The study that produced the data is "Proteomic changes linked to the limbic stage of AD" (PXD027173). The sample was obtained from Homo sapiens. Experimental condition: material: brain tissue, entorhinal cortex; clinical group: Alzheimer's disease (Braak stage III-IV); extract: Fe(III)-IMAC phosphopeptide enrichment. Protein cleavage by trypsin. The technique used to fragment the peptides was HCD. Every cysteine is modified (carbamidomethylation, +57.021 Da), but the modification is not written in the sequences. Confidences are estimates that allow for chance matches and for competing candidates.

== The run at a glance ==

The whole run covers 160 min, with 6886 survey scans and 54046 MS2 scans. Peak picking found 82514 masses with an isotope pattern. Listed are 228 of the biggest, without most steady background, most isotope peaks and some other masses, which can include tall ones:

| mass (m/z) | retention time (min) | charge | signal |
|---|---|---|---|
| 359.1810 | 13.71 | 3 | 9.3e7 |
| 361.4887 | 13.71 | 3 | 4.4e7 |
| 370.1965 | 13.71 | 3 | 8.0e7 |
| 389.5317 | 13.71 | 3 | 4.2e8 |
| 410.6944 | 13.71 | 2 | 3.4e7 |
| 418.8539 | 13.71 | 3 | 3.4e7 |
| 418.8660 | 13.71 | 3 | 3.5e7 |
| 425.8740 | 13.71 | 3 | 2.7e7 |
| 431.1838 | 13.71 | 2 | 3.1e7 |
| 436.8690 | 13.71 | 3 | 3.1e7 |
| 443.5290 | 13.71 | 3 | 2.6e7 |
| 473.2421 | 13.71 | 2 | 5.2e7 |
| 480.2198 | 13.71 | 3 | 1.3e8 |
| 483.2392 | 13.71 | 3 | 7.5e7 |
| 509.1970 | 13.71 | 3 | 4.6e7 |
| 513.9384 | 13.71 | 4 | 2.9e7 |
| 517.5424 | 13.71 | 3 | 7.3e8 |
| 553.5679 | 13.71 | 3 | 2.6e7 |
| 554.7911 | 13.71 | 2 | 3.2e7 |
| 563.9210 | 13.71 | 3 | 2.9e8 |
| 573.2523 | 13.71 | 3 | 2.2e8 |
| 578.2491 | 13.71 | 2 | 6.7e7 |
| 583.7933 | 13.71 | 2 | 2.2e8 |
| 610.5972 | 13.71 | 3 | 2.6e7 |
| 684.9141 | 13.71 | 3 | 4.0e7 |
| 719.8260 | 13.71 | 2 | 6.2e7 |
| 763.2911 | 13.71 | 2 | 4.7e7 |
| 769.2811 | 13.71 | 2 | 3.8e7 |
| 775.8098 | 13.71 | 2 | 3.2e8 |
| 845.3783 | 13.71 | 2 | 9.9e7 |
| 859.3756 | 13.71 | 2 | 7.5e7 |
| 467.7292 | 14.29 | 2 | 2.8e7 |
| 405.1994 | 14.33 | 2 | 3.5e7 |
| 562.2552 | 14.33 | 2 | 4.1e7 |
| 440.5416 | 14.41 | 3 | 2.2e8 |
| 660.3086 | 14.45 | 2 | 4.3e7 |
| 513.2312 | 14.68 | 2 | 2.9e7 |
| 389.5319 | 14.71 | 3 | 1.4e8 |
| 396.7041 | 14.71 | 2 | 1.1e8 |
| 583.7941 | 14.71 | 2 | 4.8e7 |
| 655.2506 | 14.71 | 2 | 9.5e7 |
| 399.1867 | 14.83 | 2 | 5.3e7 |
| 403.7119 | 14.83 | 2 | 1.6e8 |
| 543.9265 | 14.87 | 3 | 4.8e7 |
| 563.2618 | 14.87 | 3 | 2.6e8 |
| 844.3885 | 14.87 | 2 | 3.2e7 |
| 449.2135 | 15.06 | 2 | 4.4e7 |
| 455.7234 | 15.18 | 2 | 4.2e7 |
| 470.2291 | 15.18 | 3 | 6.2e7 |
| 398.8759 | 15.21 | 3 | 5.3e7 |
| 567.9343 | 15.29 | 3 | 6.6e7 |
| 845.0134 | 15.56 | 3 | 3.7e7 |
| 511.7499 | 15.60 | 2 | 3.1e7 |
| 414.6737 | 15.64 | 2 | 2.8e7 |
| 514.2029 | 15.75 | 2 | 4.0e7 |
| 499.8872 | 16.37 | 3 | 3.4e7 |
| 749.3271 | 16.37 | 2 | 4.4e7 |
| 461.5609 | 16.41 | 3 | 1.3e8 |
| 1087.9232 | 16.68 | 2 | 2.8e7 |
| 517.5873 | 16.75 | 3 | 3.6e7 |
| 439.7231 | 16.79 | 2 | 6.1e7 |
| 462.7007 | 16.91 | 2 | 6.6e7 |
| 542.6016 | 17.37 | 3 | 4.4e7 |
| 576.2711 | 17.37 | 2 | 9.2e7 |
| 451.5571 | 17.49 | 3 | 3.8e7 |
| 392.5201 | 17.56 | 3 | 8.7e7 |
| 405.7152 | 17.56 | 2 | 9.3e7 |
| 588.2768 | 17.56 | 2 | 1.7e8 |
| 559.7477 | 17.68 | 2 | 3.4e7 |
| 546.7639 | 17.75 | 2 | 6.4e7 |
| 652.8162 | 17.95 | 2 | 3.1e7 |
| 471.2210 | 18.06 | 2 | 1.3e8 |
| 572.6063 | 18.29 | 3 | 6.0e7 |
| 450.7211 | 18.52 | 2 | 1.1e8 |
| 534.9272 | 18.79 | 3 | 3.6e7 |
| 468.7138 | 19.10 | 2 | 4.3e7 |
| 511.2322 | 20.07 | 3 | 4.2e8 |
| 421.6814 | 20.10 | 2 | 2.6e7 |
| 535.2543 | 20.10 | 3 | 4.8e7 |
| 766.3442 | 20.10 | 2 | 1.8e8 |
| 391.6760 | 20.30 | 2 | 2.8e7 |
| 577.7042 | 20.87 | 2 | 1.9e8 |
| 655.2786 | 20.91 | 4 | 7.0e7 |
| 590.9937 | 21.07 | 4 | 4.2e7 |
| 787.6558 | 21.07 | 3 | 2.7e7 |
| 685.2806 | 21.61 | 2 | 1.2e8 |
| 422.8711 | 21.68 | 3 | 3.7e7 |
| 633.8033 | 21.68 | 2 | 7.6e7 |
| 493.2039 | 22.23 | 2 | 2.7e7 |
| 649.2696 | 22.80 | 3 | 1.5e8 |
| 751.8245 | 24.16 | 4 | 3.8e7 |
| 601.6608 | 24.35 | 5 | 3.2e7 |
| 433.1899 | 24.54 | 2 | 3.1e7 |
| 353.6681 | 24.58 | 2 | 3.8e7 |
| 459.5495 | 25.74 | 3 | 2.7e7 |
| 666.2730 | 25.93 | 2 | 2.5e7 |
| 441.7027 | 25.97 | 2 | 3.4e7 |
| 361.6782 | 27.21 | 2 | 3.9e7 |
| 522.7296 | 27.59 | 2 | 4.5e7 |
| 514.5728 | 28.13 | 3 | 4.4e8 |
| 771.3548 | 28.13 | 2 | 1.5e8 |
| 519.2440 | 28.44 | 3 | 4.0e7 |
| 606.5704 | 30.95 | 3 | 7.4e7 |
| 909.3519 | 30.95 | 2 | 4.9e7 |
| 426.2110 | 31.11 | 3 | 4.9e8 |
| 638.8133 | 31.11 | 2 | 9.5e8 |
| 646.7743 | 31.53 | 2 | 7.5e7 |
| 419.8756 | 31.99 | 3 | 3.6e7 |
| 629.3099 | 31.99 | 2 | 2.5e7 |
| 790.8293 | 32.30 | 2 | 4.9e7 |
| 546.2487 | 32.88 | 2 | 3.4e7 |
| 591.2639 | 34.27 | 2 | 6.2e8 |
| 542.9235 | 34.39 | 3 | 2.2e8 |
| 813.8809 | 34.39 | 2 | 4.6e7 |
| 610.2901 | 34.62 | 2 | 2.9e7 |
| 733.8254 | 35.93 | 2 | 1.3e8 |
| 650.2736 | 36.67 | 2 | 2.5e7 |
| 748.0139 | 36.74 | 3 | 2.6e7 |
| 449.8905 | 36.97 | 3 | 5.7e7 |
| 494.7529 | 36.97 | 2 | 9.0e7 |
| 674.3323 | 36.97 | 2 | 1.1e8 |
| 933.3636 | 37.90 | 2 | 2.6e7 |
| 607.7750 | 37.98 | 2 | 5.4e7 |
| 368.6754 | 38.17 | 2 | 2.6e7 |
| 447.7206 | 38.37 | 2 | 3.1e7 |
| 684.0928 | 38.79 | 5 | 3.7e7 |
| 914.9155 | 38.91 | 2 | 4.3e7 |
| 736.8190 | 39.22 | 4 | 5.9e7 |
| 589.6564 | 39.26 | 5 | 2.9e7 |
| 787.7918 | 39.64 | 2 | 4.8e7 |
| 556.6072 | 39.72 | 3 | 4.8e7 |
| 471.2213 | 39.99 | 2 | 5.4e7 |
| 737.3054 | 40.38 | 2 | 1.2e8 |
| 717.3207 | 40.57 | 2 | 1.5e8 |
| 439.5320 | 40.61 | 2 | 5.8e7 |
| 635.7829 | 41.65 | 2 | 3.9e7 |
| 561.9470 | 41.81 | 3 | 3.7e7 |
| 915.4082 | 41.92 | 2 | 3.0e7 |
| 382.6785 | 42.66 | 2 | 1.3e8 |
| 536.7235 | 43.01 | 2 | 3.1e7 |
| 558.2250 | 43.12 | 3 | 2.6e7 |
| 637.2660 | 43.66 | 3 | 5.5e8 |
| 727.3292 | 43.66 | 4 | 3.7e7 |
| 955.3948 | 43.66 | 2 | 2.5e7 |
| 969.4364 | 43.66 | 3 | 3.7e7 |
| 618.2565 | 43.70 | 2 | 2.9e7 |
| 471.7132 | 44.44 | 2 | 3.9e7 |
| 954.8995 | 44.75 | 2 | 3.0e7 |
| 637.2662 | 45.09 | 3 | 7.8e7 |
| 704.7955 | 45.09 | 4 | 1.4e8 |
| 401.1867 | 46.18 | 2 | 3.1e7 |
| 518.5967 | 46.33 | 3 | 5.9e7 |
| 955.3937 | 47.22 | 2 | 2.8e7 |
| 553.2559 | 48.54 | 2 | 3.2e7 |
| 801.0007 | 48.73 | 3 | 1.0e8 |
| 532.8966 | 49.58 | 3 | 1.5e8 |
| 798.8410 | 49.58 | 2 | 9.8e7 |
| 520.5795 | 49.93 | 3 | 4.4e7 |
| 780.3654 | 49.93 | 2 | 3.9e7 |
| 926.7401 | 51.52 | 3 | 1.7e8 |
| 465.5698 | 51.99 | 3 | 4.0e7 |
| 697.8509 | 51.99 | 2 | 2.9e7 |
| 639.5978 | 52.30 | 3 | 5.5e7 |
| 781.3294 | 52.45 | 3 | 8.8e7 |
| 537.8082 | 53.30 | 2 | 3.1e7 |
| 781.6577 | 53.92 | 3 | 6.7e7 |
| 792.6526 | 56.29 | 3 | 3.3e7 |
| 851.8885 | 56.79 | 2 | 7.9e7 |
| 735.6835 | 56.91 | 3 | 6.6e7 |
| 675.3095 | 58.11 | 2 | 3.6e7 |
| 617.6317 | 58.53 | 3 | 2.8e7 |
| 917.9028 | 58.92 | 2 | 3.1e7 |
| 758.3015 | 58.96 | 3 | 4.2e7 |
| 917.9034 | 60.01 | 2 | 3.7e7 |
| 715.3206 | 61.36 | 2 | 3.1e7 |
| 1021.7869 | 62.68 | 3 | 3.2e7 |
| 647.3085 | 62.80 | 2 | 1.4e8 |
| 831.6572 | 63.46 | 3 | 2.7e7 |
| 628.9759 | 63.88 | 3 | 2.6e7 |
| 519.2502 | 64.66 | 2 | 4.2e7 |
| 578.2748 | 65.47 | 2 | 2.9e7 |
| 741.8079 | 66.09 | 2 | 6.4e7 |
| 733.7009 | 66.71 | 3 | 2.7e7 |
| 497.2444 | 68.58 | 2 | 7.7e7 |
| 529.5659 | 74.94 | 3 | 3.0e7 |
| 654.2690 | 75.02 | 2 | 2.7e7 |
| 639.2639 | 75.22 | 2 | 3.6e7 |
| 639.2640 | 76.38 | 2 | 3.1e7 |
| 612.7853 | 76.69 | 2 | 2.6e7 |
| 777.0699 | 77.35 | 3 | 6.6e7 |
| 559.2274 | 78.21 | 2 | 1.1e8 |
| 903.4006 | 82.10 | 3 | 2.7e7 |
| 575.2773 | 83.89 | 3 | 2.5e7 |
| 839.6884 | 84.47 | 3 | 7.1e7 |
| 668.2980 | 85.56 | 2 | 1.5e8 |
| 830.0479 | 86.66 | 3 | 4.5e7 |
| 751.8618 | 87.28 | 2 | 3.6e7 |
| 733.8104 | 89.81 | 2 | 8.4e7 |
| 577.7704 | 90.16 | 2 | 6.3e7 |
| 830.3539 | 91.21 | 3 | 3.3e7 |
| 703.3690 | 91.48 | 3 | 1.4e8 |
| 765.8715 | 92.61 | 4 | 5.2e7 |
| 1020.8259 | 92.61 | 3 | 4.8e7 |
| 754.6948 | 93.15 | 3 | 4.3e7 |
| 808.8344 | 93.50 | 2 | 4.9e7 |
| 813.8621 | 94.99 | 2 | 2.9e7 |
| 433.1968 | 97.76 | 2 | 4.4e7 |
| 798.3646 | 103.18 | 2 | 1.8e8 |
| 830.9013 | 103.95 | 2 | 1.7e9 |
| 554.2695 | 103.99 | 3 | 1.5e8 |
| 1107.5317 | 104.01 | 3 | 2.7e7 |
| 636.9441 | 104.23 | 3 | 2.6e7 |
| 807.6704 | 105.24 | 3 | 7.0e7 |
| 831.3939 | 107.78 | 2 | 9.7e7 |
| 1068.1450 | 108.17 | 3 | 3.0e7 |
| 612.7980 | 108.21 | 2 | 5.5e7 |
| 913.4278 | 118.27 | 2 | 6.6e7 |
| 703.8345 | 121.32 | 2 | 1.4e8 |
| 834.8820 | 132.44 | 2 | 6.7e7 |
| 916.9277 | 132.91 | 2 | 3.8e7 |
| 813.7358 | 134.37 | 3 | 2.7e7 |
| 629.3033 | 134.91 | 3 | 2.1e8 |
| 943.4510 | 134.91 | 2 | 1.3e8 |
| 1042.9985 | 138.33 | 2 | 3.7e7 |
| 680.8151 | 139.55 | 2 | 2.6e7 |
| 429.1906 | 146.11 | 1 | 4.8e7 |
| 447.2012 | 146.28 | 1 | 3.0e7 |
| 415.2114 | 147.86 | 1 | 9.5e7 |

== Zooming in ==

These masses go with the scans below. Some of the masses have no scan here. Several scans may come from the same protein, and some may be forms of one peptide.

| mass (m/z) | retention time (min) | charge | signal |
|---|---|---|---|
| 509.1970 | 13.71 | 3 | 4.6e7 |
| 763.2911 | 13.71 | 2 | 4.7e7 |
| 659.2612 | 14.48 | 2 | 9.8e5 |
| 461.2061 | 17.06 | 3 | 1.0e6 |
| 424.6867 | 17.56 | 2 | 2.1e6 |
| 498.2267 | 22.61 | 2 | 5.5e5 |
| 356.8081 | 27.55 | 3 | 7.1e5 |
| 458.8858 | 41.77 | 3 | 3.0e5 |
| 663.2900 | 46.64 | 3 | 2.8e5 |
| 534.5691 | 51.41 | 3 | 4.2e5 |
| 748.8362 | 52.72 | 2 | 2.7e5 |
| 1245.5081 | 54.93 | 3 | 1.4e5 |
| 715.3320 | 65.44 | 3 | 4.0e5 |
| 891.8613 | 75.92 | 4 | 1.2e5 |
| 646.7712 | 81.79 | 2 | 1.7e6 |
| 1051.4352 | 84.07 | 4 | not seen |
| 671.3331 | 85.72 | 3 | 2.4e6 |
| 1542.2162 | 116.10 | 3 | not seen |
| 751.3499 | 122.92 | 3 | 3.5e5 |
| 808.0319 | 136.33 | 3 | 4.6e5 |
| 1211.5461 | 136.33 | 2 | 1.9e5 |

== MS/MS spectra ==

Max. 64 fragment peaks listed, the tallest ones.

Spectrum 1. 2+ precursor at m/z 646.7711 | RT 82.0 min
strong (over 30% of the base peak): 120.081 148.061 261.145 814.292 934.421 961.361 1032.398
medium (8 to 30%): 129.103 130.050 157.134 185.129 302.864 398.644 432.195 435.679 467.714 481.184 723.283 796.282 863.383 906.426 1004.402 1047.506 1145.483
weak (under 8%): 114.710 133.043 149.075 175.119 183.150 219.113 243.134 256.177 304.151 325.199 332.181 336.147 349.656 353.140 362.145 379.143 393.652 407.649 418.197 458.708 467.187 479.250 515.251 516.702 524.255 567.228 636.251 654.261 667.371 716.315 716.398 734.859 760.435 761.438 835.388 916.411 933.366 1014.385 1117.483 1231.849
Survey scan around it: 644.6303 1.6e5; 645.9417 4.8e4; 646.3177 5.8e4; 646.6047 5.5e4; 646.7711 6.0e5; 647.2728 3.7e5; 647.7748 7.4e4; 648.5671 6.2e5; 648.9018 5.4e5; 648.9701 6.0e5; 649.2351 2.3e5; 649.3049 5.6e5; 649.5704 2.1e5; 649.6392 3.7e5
Peaks accounted for: 148.06 -> y1 +E; 261.15 -> y2 +L; 332.18 -> y3 +A; 479.25 -> y4 +F; 256.18 -> b2 +RV; 567.23 -> b5 +S(ph)SG; 654.26 -> b6 +S; 814.29 -> b7 +C; 407.65 -> b7²⁺; 961.36 -> b8 +F; 481.18 -> b8²⁺; 1032.40 -> b9 +A; 516.70 -> b9²⁺; 1145.48 -> b10 +L; 130.05 -> y1-H2O; 243.13 -> y2-H2O; 325.20 -> b3-H3PO4; 636.25 -> b6-H2O; 716.32 -> b7-H3PO4; 796.28 -> b7-H2O; 398.64 -> b7-H2O²⁺; 863.38 -> b8-H3PO4; 432.20 -> b8-H3PO4²⁺; 934.42 -> b9-H3PO4; 1014.39 -> b9-H2O; 467.71 -> b9-H3PO4²⁺; 1047.51 -> b10-H3PO4; 524.26 -> b10-H3PO4²⁺; 933.37 -> a8; 1004.40 -> a9; 1117.48 -> a10; 157.13 -> internal AL-CO; 185.13 -> internal AL; 219.11 -> internal FA; 379.14 -> internal CFA; 120.08 -> immonium F; 133.04 -> immonium C(cam)
Peptide candidates:
  RVS(ph)SGSCFALE (moderate, 65%)
  RVSS(ph)GSCFALE (very low, 30%)

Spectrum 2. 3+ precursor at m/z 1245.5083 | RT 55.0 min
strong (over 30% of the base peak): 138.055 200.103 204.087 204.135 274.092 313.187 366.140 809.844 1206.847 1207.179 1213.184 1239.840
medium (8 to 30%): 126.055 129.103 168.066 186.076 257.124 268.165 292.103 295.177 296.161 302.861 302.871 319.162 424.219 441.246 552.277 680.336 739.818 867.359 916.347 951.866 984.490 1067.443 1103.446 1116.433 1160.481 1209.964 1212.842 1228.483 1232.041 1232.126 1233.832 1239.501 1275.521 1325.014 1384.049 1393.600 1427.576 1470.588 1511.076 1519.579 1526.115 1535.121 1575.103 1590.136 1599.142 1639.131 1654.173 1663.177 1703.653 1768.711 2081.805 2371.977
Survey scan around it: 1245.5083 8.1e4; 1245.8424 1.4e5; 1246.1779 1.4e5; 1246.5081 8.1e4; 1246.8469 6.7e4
Peaks accounted for: 204.14 -> y2 +GK; 319.16 -> y3 +D; 739.82 -> y13²⁺; 916.35 -> y16²⁺ +DAS(ph); 951.87 -> y17²⁺ +A; 1116.43 -> y21²⁺; 1519.58 -> y29²⁺; 200.10 -> b2 +QA; 313.19 -> b3 +I; 441.25 -> b4 +Q; 129.10 -> y1-H2O; 809.84 -> y15-H3PO4²⁺; 867.36 -> y16-H3PO4²⁺; 1067.44 -> y21-H3PO4²⁺; 1160.48 -> y23-H3PO4²⁺; 1275.52 -> y25-H3PO4²⁺; 1470.59 -> y29-H3PO4²⁺; 1511.08 -> y29-NH3²⁺; 1575.10 -> y30-NH3²⁺; 1639.13 -> y31-NH3²⁺; 295.18 -> b3-H2O; 296.16 -> b3-NH3; 424.22 -> b4-NH3; 552.28 -> b5-NH3; 680.34 -> b6-NH3; 1212.84 -> parent-H3PO4³⁺; 1239.50 -> parent-H2O³⁺; 1239.84 -> parent-NH3³⁺; 257.12 -> internal QQ
Peptide candidates:
  QAIQQQSSSETEGEGGNTADAS(ph)SEEEGDRVEEDGK (moderate, 80%)
  QAIQQQSSSETEGEGGNTADASS(ph)EEEGDRVEEDGK (very low, 10%)

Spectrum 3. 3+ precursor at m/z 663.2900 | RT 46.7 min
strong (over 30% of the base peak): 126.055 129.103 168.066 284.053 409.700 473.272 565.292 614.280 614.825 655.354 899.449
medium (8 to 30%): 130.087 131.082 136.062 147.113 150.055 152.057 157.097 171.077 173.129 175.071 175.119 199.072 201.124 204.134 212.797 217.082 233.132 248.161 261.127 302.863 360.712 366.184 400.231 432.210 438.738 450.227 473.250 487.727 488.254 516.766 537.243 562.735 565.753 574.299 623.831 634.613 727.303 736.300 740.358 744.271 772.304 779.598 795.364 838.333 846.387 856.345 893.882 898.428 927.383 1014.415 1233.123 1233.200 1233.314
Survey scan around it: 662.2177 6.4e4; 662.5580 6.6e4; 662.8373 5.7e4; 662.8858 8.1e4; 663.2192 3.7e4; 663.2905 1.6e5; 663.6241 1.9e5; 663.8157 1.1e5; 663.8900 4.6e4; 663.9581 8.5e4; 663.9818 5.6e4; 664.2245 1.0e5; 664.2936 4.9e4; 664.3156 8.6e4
Peaks accounted for: 147.11 -> y1 +K; 204.13 -> y2 +G; 473.27 -> y5 +PTA; 727.30 -> y7 +SS(ph); 856.35 -> y8 +E; 927.38 -> y9 +A; 1014.42 -> y10 +S; 846.39 -> b7; 487.73 -> b8²⁺ +Q; 129.10 -> y1-H2O; 130.09 -> y1-NH3; 838.33 -> y8-H2O; 562.74 -> y11-H2O²⁺; 893.88 -> y16-NH3²⁺; 438.74 -> b8-H3PO4²⁺; 157.10 -> a2
Peptide candidates:
  SPQRS(ph)PLQSAESS(ph)PTAGK (low, 40%)
  S(ph)PQRSPLQSAESS(ph)PTAGK (very low, 35%)
  S(ph)PQRSPLQSAES(ph)SPTAGK (very low, 5%)
  SPQRS(ph)PLQSAES(ph)SPTAGK (very low, 5%)

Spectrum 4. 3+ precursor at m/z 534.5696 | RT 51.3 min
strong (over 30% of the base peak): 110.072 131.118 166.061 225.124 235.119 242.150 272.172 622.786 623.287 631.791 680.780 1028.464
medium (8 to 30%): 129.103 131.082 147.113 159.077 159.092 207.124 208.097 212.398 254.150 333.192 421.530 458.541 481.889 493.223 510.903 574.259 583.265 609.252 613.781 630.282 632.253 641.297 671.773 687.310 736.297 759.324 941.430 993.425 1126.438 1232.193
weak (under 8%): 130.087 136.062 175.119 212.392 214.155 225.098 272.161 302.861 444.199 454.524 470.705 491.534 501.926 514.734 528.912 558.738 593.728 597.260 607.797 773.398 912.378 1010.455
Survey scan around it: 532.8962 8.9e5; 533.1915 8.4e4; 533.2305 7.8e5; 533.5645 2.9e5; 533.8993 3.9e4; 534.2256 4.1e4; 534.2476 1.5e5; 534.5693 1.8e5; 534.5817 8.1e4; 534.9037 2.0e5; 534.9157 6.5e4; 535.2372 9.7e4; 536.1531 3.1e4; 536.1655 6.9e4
Peaks accounted for: 147.11 -> y1 +K; 333.19 -> y2 +W; 493.22 -> y3 +C; 630.28 -> y4 +H; 759.32 -> y5 +E; 1126.44 -> y8 +SS(ph)L; 632.25 -> y9²⁺ +H; 680.78 -> y10²⁺ +P; 242.15 -> b2 +IQ; 129.10 -> y1-H2O; 130.09 -> y1-NH3; 941.43 -> y7-H3PO4; 1028.46 -> y8-H3PO4; 514.73 -> y8-H3PO4²⁺; 583.27 -> y9-H3PO4²⁺; 631.79 -> y10-H3PO4²⁺; 671.77 -> y10-H2O²⁺; 736.30 -> y11-NH3²⁺; 225.12 -> b2-NH3; 214.16 -> a2; 207.12 -> internal PH-CO; 225.10 -> internal HS; 235.12 -> internal PH; 110.07 -> immonium H; 159.09 -> immonium W
Peptide candidates:
  IQPHSS(ph)LEHCWK (high, 85%)
  IQPHS(ph)SLEHCWK (very low, 15%)

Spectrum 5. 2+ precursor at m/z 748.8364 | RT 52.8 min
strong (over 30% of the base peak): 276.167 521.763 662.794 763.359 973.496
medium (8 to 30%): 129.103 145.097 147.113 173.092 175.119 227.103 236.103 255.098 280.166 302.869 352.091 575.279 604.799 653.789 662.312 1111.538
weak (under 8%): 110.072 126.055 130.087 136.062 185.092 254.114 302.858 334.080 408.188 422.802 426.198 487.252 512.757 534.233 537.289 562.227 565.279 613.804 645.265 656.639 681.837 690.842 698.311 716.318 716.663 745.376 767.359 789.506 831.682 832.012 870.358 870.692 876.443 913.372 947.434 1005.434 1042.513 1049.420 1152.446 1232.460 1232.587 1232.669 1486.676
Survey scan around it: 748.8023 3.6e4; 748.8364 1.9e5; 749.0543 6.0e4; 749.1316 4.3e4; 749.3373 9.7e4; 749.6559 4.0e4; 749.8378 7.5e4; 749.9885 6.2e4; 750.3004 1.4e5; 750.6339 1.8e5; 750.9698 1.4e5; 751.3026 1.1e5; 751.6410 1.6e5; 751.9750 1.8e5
Peaks accounted for: 175.12 -> y1 +R; 276.17 -> y2 +T; 575.28 -> y5 +PSD; 662.31 -> y6 +S; 763.36 -> y7 +T; 876.44 -> y8 +L; 973.50 -> y9 +P; 487.25 -> y9²⁺; 662.79 -> y12²⁺ +PSS(ph); 698.31 -> y13²⁺ +A; 173.09 -> b2 +TA; 1042.51 -> y10-H3PO4; 521.76 -> y10-H3PO4²⁺; 565.28 -> y11-H3PO4²⁺; 613.80 -> y12-H3PO4²⁺; 653.79 -> y12-H2O²⁺; 426.20 -> b5-H3PO4; 145.10 -> a2; 185.09 -> internal PS; 334.08 -> internal PSS(ph)-H2O; 352.09 -> internal PSS(ph); 562.23 -> internal PSS(ph)PL
Peptide candidates:
  TAPSS(ph)PLTSPSDTR (very high, 98%)

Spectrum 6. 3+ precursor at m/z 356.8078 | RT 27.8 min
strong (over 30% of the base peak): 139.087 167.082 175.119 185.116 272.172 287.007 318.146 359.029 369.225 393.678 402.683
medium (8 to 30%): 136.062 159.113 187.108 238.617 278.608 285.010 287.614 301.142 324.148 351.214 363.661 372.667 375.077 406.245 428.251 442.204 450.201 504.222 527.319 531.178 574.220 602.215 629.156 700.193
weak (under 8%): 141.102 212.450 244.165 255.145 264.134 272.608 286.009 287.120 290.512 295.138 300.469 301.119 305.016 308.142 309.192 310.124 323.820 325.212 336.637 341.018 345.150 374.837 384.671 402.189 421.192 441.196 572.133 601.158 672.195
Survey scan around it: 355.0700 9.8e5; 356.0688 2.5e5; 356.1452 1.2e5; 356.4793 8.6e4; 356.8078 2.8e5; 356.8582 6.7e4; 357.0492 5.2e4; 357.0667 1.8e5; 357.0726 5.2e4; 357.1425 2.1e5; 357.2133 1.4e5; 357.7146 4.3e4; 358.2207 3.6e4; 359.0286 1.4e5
Peaks accounted for: no assignments
Peptide candidates: not identified

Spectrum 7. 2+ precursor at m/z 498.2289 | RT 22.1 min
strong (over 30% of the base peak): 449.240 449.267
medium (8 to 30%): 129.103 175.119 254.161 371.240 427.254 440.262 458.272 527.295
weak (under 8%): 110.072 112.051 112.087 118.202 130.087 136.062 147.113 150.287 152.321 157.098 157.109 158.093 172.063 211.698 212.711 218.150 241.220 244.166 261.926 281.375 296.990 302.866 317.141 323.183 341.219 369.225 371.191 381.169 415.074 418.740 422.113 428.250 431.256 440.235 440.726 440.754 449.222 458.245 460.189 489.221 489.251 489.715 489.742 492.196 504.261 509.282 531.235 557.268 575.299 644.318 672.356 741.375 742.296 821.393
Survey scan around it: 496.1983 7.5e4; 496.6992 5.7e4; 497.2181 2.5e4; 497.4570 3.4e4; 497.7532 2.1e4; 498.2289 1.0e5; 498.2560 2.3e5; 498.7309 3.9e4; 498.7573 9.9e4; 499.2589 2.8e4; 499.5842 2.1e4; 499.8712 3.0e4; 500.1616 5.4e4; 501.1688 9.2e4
Peaks accounted for: 175.12 -> y1 +R; 504.26 -> y4 +PMT; 575.30 -> y5 +A; 742.30 -> y6 +S(ph); 254.16 -> b2 +RP; 492.20 -> b4 +S(ph)A; 157.11 -> y1-H2O; 158.09 -> y1-NH3; 644.32 -> y6-H3PO4; 741.38 -> y7-H3PO4; 371.19 -> y7-H3PO4²⁺; 323.18 -> b3-H3PO4; 449.24 -> parent-H3PO4²⁺; 489.22 -> parent-H2O²⁺; 489.72 -> parent-NH3²⁺; 112.09 -> immonium R-NH3
Peptide candidates:
  RPS(ph)APMTR (very high, 99%)

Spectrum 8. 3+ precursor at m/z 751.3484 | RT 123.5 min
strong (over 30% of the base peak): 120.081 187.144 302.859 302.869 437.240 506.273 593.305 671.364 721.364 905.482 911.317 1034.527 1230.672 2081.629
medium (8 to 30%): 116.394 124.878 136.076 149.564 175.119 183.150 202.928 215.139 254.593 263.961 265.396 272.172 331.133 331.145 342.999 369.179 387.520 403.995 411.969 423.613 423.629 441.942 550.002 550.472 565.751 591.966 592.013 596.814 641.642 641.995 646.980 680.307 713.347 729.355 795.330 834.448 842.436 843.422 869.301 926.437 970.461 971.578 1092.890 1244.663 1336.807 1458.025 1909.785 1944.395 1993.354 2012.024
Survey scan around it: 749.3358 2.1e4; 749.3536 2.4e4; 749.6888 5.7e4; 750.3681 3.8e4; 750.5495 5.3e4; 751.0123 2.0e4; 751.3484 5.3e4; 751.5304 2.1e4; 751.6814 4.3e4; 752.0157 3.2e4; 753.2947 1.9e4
Peaks accounted for: 175.12 -> y1 +R; 506.27 -> y4 +PSF; 593.31 -> y5 +S; 721.36 -> y6 +Q; 834.45 -> y7 +L; 905.48 -> y8 +A; 1034.53 -> y9 +E; 1244.66 -> y11 +PL; 671.36 -> y12²⁺ +P; 911.32 -> b9; 437.24 -> internal PPLE; 120.08 -> immonium F
Peptide candidates:
  EASS(ph)PSSANPPLEALQSPSFR (low, 60%)
  EAS(ph)SPSSANPPLEALQSPSFR (very low, 10%)
  EASSPS(ph)SANPPLEALQSPSFR (very low, 10%)
  EASSPSS(ph)ANPPLEALQSPSFR (very low, 5%)

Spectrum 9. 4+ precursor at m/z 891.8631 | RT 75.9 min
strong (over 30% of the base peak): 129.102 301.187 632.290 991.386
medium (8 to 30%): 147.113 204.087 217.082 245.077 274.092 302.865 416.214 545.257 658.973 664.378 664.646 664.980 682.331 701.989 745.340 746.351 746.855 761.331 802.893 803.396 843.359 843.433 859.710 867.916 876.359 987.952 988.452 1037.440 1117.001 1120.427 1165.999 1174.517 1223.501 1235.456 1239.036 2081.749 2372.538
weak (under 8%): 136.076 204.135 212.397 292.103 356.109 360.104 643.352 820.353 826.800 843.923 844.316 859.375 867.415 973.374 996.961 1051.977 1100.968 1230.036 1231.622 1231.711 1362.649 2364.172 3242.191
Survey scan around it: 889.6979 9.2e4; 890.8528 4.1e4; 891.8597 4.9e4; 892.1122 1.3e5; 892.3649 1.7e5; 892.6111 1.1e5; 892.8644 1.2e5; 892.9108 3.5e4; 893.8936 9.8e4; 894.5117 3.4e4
Peaks accounted for: 147.11 -> y1 +K; 204.14 -> y2 +G; 301.19 -> y3 +P; 416.21 -> y4 +D; 545.26 -> y5 +E; 632.29 -> y6 +S; 761.33 -> y7 +E; 876.36 -> y8 +D; 991.39 -> y9 +D; 1120.43 -> y10 +E; 1235.46 -> y11 +D; 664.38 -> b6; 1362.65 -> b12; 746.35 -> b13²⁺ +E; 802.89 -> b14²⁺ +L; 867.42 -> b15²⁺ +E; 1100.97 -> b19²⁺; 129.10 -> y1-H2O; 973.37 -> y9-H2O; 987.95 -> b18-H3PO4²⁺; 1051.98 -> b19-H3PO4²⁺; 217.08 -> internal ES; 245.08 -> internal ED; 360.10 -> internal DED; 746.86 -> b13²⁺ iso1; 988.45 -> b18-H3PO4²⁺ iso1
Peptide candidates:
  LKDLGHPVEEEDELES(ph)GDQEDEDDESEDPGK (very high, 99%)

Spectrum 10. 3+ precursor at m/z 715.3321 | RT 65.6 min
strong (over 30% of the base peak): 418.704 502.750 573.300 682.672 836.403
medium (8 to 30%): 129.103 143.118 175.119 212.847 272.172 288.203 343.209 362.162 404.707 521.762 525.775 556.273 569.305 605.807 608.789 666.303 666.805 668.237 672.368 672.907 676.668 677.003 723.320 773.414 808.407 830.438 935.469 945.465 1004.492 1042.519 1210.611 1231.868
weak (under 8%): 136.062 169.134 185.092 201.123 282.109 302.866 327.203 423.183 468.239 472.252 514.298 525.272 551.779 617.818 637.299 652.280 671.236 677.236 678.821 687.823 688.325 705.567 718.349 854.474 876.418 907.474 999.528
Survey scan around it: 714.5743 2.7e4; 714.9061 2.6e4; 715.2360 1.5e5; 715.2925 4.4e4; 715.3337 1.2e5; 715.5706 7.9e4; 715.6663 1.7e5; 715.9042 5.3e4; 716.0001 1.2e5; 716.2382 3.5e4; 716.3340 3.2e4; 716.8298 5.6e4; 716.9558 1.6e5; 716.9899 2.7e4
Peaks accounted for: 175.12 -> y1 +R; 272.17 -> y2 +P; 343.21 -> y3 +A; 472.25 -> y4 +E; 573.30 -> y5 +T; 672.37 -> y6 +V; 773.41 -> y7 +T; 830.44 -> y8 +G; 945.47 -> y9 +D; 1042.52 -> y10 +P; 521.76 -> y10²⁺; 652.28 -> b6; 723.32 -> b7 +A; 362.16 -> b7²⁺; 836.40 -> b8 +L; 418.70 -> b8²⁺; 935.47 -> b9 +V; 468.24 -> b9²⁺; 556.27 -> y5-NH3; 1210.61 -> y12-H3PO4; 605.81 -> y12-H3PO4²⁺; 1004.49 -> b10-H3PO4; 502.75 -> b10-H3PO4²⁺; 608.79 -> b12-H3PO4²⁺; 637.30 -> b13-H3PO4²⁺; 687.82 -> b14-H3PO4²⁺; 808.41 -> a8; 907.47 -> a9; 682.67 -> parent-H3PO4³⁺; 201.12 -> internal TV; 688.33 -> b14-H3PO4²⁺ iso1
Peptide candidates:
  HRDGGEALVS(ph)PDGTVTEAPR (very high, 99%)

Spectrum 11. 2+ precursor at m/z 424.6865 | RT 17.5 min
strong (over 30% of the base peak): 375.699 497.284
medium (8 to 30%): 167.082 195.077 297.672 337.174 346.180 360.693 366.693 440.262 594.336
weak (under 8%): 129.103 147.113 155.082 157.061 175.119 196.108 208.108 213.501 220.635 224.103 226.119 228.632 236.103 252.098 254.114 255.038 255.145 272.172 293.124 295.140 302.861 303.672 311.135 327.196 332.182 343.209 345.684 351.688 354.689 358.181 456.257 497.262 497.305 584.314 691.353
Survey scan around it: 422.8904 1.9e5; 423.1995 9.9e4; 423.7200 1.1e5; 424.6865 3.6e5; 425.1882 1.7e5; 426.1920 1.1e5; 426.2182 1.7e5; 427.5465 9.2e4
Peaks accounted for: 175.12 -> y1 +R; 272.17 -> y2 +P; 343.21 -> y3 +A; 440.26 -> y4 +P; 220.64 -> y4²⁺; 497.28 -> y5 +G; 594.34 -> y6 +P; 297.67 -> y6²⁺; 255.04 -> b2 +SS(ph); 255.15 -> y2-NH3; 332.18 -> y7-H3PO4²⁺; 157.06 -> b2-H3PO4; 254.11 -> b3-H3PO4; 311.14 -> b4-H3PO4; 375.70 -> parent-H3PO4²⁺; 155.08 -> internal PG; 226.12 -> internal GPA
Peptide candidates:
  SS(ph)PGPAPR (high, 95%)
  S(ph)SPGPAPR (very low, 5%)

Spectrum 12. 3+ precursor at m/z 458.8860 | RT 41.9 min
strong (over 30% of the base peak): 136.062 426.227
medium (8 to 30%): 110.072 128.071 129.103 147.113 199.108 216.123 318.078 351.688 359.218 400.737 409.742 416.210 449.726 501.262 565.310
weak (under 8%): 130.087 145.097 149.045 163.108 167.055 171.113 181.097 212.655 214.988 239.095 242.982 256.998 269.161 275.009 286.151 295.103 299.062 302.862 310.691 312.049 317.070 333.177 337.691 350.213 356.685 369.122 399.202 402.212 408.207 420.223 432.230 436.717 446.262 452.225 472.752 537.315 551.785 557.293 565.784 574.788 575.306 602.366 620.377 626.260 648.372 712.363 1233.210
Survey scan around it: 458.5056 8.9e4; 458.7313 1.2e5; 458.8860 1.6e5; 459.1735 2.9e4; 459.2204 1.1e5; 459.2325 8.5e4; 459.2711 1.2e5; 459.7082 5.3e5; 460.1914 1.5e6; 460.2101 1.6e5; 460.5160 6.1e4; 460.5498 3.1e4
Peaks accounted for: 147.11 -> y1 +K; 333.18 -> y3 +GE; 446.26 -> y4 +I; 575.31 -> y5 +E; 712.36 -> y6 +H; 356.69 -> y6²⁺; 286.15 -> b2 +RE; 129.10 -> y1-H2O; 130.09 -> y1-NH3; 557.29 -> y5-H2O; 452.23 -> b4-H3PO4; 565.31 -> b5-H3PO4; 351.69 -> b6-H3PO4²⁺; 416.21 -> b7-H3PO4²⁺; 472.75 -> b8-H3PO4²⁺; 501.26 -> b9-H3PO4²⁺; 565.78 -> b10-H3PO4²⁺; 426.23 -> parent-H3PO4³⁺; 171.11 -> internal IG; 110.07 -> immonium H
Peptide candidates:
  REPS(ph)LHEIGEK (very high, 99%)

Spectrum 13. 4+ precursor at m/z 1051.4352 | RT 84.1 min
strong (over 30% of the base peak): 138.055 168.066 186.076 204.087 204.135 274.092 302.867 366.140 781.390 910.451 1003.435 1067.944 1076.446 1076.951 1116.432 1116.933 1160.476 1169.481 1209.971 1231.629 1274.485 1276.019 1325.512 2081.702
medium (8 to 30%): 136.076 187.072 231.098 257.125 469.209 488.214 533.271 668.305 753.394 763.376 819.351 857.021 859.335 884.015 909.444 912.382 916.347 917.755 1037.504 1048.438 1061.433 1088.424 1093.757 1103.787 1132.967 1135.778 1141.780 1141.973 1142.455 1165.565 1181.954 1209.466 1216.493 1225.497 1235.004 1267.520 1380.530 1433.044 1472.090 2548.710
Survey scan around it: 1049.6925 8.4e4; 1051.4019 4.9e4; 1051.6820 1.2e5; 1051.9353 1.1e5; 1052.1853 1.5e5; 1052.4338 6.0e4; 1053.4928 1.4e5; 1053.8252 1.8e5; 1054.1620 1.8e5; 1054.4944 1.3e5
Peaks accounted for: 204.14 -> y2 +GK; 916.35 -> y16²⁺; 1116.43 -> y21²⁺; 1209.47 -> y23²⁺ +GE; 469.21 -> b4; 668.31 -> b6 +QA; 781.39 -> b7 +I; 909.44 -> b8 +Q; 1037.50 -> b9 +Q; 1165.57 -> b10 +Q; 1160.48 -> y23-H3PO4²⁺; 1380.53 -> y26-NH3²⁺; 763.38 -> b7-H2O; 753.39 -> a7; 136.08 -> immonium Y; 1116.93 -> y21²⁺ iso1
Peptide candidates:
  FTGYQAIQQQSSSETEGEGGNTADAS(ph)SEEEGDRVEEDGK (low, 50%)
  FTGYQAIQQQSSSETEGEGGNTADASS(ph)EEEGDRVEEDGK (very low, 35%)

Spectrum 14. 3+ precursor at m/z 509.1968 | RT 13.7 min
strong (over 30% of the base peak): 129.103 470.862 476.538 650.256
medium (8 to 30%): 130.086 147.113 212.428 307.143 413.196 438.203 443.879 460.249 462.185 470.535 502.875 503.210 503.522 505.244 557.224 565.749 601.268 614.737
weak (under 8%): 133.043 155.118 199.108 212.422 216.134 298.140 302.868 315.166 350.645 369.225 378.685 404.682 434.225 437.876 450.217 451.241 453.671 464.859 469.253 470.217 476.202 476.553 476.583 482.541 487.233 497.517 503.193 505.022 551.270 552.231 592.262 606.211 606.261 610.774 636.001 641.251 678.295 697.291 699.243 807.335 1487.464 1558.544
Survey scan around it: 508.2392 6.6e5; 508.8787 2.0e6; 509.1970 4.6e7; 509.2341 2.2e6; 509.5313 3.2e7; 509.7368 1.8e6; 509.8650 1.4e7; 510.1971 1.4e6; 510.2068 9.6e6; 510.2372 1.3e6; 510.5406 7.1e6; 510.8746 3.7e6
Peaks accounted for: 147.11 -> y1 +K; 307.14 -> y2 +C; 505.24 -> y4 +PT; 606.21 -> y9²⁺; 699.24 -> y11²⁺ +AD; 315.17 -> b3 +KAD; 129.10 -> y1-H2O; 130.09 -> y1-NH3; 487.23 -> y4-H2O; 557.22 -> y9-H3PO4²⁺; 614.74 -> y10-H3PO4²⁺; 650.26 -> y11-H3PO4²⁺; 298.14 -> b3-NH3; 378.69 -> b7-H3PO4²⁺; 462.19 -> b8-H3PO4²⁺; 641.25 -> b11-H3PO4²⁺; 476.54 -> parent-H3PO4³⁺; 503.19 -> parent-H2O³⁺; 503.52 -> parent-NH3³⁺; 199.11 -> internal PT; 133.04 -> immonium C(cam)
Peptide candidates:
  KADSRS(ph)ES(ph)PTCK (low, 55%)
  KADS(ph)RSES(ph)PTCK (low, 40%)

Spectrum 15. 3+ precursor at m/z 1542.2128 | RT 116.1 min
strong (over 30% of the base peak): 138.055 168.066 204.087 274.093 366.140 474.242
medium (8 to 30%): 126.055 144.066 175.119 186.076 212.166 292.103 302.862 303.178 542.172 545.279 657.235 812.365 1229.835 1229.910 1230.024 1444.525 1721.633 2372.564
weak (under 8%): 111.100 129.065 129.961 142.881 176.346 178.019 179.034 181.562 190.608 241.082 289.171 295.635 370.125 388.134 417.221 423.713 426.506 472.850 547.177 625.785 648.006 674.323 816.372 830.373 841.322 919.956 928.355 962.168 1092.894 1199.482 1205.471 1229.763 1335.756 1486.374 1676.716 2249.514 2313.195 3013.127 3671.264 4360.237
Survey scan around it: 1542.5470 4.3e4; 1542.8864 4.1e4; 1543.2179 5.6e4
Peaks accounted for: 175.12 -> y1 +R; 303.18 -> y2 +Q; 417.22 -> y3 +N; 474.24 -> y4 +G; 545.28 -> y5 +A; 674.32 -> y6 +E; 841.32 -> y7 +S(ph); 928.36 -> y8 +S; 1444.53 -> y12; 1205.47 -> b11; 1721.63 -> b15; 830.37 -> y8-H3PO4
Peptide candidates:
  SFGPGNEEEEEEEEEYEEEEEEDYDEEEEESS(ph)EAGNQR (high, 85%)

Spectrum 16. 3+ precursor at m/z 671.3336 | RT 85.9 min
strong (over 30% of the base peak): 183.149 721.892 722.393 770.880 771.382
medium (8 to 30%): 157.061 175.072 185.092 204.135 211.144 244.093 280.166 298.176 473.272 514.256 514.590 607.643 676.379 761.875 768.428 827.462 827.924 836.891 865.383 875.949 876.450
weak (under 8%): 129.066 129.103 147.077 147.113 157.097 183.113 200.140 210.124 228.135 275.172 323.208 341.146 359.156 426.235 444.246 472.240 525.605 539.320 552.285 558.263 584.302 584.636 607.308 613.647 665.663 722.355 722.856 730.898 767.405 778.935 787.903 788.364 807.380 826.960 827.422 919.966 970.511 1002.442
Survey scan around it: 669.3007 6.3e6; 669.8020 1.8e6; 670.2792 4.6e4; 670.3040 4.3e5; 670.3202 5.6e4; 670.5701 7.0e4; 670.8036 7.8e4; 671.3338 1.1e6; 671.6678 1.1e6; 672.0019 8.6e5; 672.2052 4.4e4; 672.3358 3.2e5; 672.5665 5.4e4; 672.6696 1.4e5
Peaks accounted for: 147.11 -> y1 +K; 204.14 -> y2 +G; 275.17 -> y3 +A; 473.27 -> y5 +PT; 865.38 -> y8 +PQS(ph); 1002.44 -> y9 +H; 558.26 -> y10²⁺ +L; 722.36 -> y13²⁺ +TVQ; 770.88 -> y14²⁺ +P; 827.42 -> y15²⁺ +L; 875.95 -> y16²⁺ +P; 584.30 -> y16³⁺; 175.07 -> b2 +SS; 359.16 -> b4 +SP; 472.24 -> b5 +L; 129.10 -> y1-H2O; 228.14 -> y5-H2O²⁺; 767.41 -> y8-H3PO4; 721.89 -> y14-H3PO4²⁺; 761.88 -> y14-H2O²⁺; 826.96 -> y16-H3PO4²⁺; 157.06 -> b2-H2O; 244.09 -> b3-H2O; 341.15 -> b4-H2O; 147.08 -> a2; 444.25 -> a5; 665.66 -> parent-NH3³⁺; 280.17 -> internal SPL-H2O; 298.18 -> internal SPL; 426.24 -> internal PTVQ; 539.32 -> internal PTVQL; 676.38 -> internal PTVQLH; 584.64 -> y16³⁺ iso1; 722.39 -> y14-H3PO4²⁺ iso1; 722.86 -> y13²⁺ iso1; 771.38 -> y14²⁺ iso1; 827.46 -> y16-H3PO4²⁺ iso1; 827.92 -> y15²⁺ iso1; 876.45 -> y16²⁺ iso1
Peptide candidates:
  SSSPLPTVQLHPQS(ph)PTAGK (very high, 99%)

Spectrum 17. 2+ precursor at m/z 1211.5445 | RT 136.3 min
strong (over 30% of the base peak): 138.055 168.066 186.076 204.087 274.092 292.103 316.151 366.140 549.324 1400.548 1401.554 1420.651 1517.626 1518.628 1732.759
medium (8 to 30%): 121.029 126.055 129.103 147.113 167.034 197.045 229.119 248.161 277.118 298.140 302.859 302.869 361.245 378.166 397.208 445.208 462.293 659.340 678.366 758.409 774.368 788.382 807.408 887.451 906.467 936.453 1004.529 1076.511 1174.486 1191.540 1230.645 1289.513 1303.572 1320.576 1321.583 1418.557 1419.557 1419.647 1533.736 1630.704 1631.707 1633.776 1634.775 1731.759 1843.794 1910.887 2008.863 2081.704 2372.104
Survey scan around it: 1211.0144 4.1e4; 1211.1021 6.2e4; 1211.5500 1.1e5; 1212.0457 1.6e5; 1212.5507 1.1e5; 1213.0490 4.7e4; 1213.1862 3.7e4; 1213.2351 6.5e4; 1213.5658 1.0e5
Peaks accounted for: 147.11 -> y1 +K; 248.16 -> y2 +T; 361.25 -> y3 +L; 462.29 -> y4 +T; 549.32 -> y5 +S; 678.37 -> y6 +E; 807.41 -> y7 +E; 936.45 -> y8 +E; 1174.49 -> y10 +S(ph)A; 1289.51 -> y11 +D; 1418.56 -> y12 +E; 1517.63 -> y13 +V; 1630.70 -> y14 +L; 1731.76 -> y15 +T; 229.12 -> b2 +VE; 316.15 -> b3 +S; 1004.53 -> b9; 129.10 -> y1-H2O; 1076.51 -> y10-H3PO4; 1191.54 -> y11-H3PO4; 1320.58 -> y12-H3PO4; 1400.55 -> y12-H2O; 1419.65 -> y13-H3PO4; 1633.78 -> y15-H3PO4; 298.14 -> b3-H2O; 397.21 -> b4-H2O; 774.37 -> b7-H2O; 887.45 -> b8-H2O; 378.17 -> internal FET; 1321.58 -> y12-H3PO4 iso1; 1401.55 -> y12-H2O iso1; 1419.56 -> y12 iso1; 1420.65 -> y13-H3PO4 iso1; 1631.71 -> y14 iso1; 1634.78 -> y15-H3PO4 iso1; 1732.76 -> y15 iso1
Peptide candidates:
  VESVFETLVEDS(ph)AEEESTLTK (very high, 99%)

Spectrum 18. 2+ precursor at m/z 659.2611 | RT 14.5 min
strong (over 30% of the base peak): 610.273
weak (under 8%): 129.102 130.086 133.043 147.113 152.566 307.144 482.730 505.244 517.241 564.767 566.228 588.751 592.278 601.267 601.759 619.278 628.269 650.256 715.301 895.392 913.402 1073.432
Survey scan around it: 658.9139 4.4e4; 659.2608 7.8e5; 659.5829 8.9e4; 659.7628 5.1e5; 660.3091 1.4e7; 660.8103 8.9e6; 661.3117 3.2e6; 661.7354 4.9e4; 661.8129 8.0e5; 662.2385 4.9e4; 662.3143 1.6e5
Peaks accounted for: 147.11 -> y1 +K; 307.14 -> y2 +C; 505.24 -> y4 +PT; 592.28 -> y5 +S; 482.73 -> y8²⁺ +RSE; 566.23 -> y9²⁺ +S(ph); 129.10 -> y1-H2O; 130.09 -> y1-NH3; 517.24 -> y9-H3PO4²⁺; 628.27 -> b6-H3PO4; 715.30 -> b7-H3PO4; 913.40 -> b9-H3PO4; 1073.43 -> b10-H3PO4; 610.27 -> parent-H3PO4²⁺; 650.26 -> parent-H2O²⁺; 133.04 -> immonium C(cam)
Peptide candidates:
  ADS(ph)RSESPTCK (high, 85%)
  ADSRS(ph)ESPTCK (very low, 15%)

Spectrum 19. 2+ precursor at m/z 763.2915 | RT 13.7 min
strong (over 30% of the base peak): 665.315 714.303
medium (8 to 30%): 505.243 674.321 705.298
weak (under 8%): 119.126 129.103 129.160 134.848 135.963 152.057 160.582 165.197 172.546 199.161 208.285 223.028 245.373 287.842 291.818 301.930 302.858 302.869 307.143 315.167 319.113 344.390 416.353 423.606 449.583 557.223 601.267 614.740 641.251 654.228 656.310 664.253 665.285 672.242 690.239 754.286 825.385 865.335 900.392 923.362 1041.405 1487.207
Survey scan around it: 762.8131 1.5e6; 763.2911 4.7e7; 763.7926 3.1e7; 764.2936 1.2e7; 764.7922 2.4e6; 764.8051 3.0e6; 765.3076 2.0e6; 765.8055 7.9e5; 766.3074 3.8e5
Peaks accounted for: 307.14 -> y2 +CK; 505.24 -> y4 +PT; 672.24 -> y5 +S(ph); 315.17 -> b3 +KAD; 690.24 -> b11²⁺; 129.10 -> y1-H2O; 654.23 -> y5-H2O; 557.22 -> y9-H3PO4²⁺; 614.74 -> y10-H3PO4²⁺; 923.36 -> b8-H3PO4; 641.25 -> b11-H3PO4²⁺; 714.30 -> parent-H3PO4²⁺; 754.29 -> parent-H2O²⁺
Peptide candidates:
  KADS(ph)RSES(ph)PTCK (low, 60%)
  KADSRS(ph)ES(ph)PTCK (very low, 35%)

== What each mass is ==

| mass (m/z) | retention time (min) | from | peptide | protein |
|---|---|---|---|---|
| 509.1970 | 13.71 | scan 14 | KADSRS(ph)ES(ph)PTCK (site uncertain) | FXYD7 |
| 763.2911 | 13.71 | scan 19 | KADS(ph)RSES(ph)PTCK (site uncertain) | FXYD7 |
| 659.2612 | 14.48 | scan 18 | ADS(ph)RSESPTCK (site uncertain) | FXYD7 |
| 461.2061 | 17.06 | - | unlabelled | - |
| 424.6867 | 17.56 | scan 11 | SS(ph)PGPAPR (site uncertain) | TMEM245 |
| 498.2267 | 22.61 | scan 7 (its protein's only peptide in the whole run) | RPS(ph)APMTR | TPGS1 (rests on one peptide) |
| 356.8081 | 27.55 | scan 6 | unlabelled | - |
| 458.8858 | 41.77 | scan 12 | REPS(ph)LHEIGEK | FGF12 |
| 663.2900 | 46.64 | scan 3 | SPQRS(ph)PLQSAESS(ph)PTAGK (site uncertain) | TEX2 |
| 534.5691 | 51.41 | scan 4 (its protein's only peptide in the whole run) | IQPHSS(ph)LEHCWK (site uncertain) | HRH3 (rests on one peptide) |
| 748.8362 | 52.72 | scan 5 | TAPSS(ph)PLTSPSDTR | TEX2 |
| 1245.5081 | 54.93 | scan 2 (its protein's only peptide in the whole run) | QAIQQQSSSETEGEGGNTADAS(ph)SEEEGDRVEEDGK (site uncertain) | HDGFL3 (rests on one peptide) |
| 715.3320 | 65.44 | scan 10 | HRDGGEALVS(ph)PDGTVTEAPR | AHCYL2 |
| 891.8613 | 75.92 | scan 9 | LKDLGHPVEEEDELES(ph)GDQEDEDDESEDPGK | USO1 |
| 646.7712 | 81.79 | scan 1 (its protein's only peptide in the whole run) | RVS(ph)SGSCFALE (site uncertain) | MTCH1 (rests on one peptide) |
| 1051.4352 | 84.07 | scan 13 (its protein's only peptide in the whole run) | FTGYQAIQQQSSSETEGEGGNTADAS(ph)SEEEGDRVEEDGK (site uncertain) | HDGFL3 (rests on one peptide) |
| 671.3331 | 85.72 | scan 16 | SSSPLPTVQLHPQS(ph)PTAGK | PCDH7 |
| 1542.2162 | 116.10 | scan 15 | SFGPGNEEEEEEEEEYEEEEEEDYDEEEEESS(ph)EAGNQR | MICAL3 |
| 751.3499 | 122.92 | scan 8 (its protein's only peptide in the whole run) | EASS(ph)PSSANPPLEALQSPSFR (site uncertain) | SYT6 (rests on one peptide) |
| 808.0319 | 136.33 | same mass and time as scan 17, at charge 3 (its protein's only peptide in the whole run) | VESVFETLVEDS(ph)AEEESTLTK | HYOU1 (rests on one peptide) |
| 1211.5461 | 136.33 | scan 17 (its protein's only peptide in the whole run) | VESVFETLVEDS(ph)AEEESTLTK | HYOU1 (rests on one peptide) |

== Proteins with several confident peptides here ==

- Scans 2 and 13: 2 peptides of Hepatoma-derived growth factor-related protein 3 (HDGFL3, Q9Y3E1). These scans cover residues 96-134 of its 203 residues.
- Scans 3 and 5: 2 peptides of Testis-expressed protein 2 (TEX2, Q8IWB9). These scans cover residues 262-275 and 790-807 of its 1127 residues.
- Scans 14, 18 and 19: 2 peptides of FXYD domain-containing ion transport regulator 7 (FXYD7, P58549). These scans cover residues 53-64 of its 80 residues.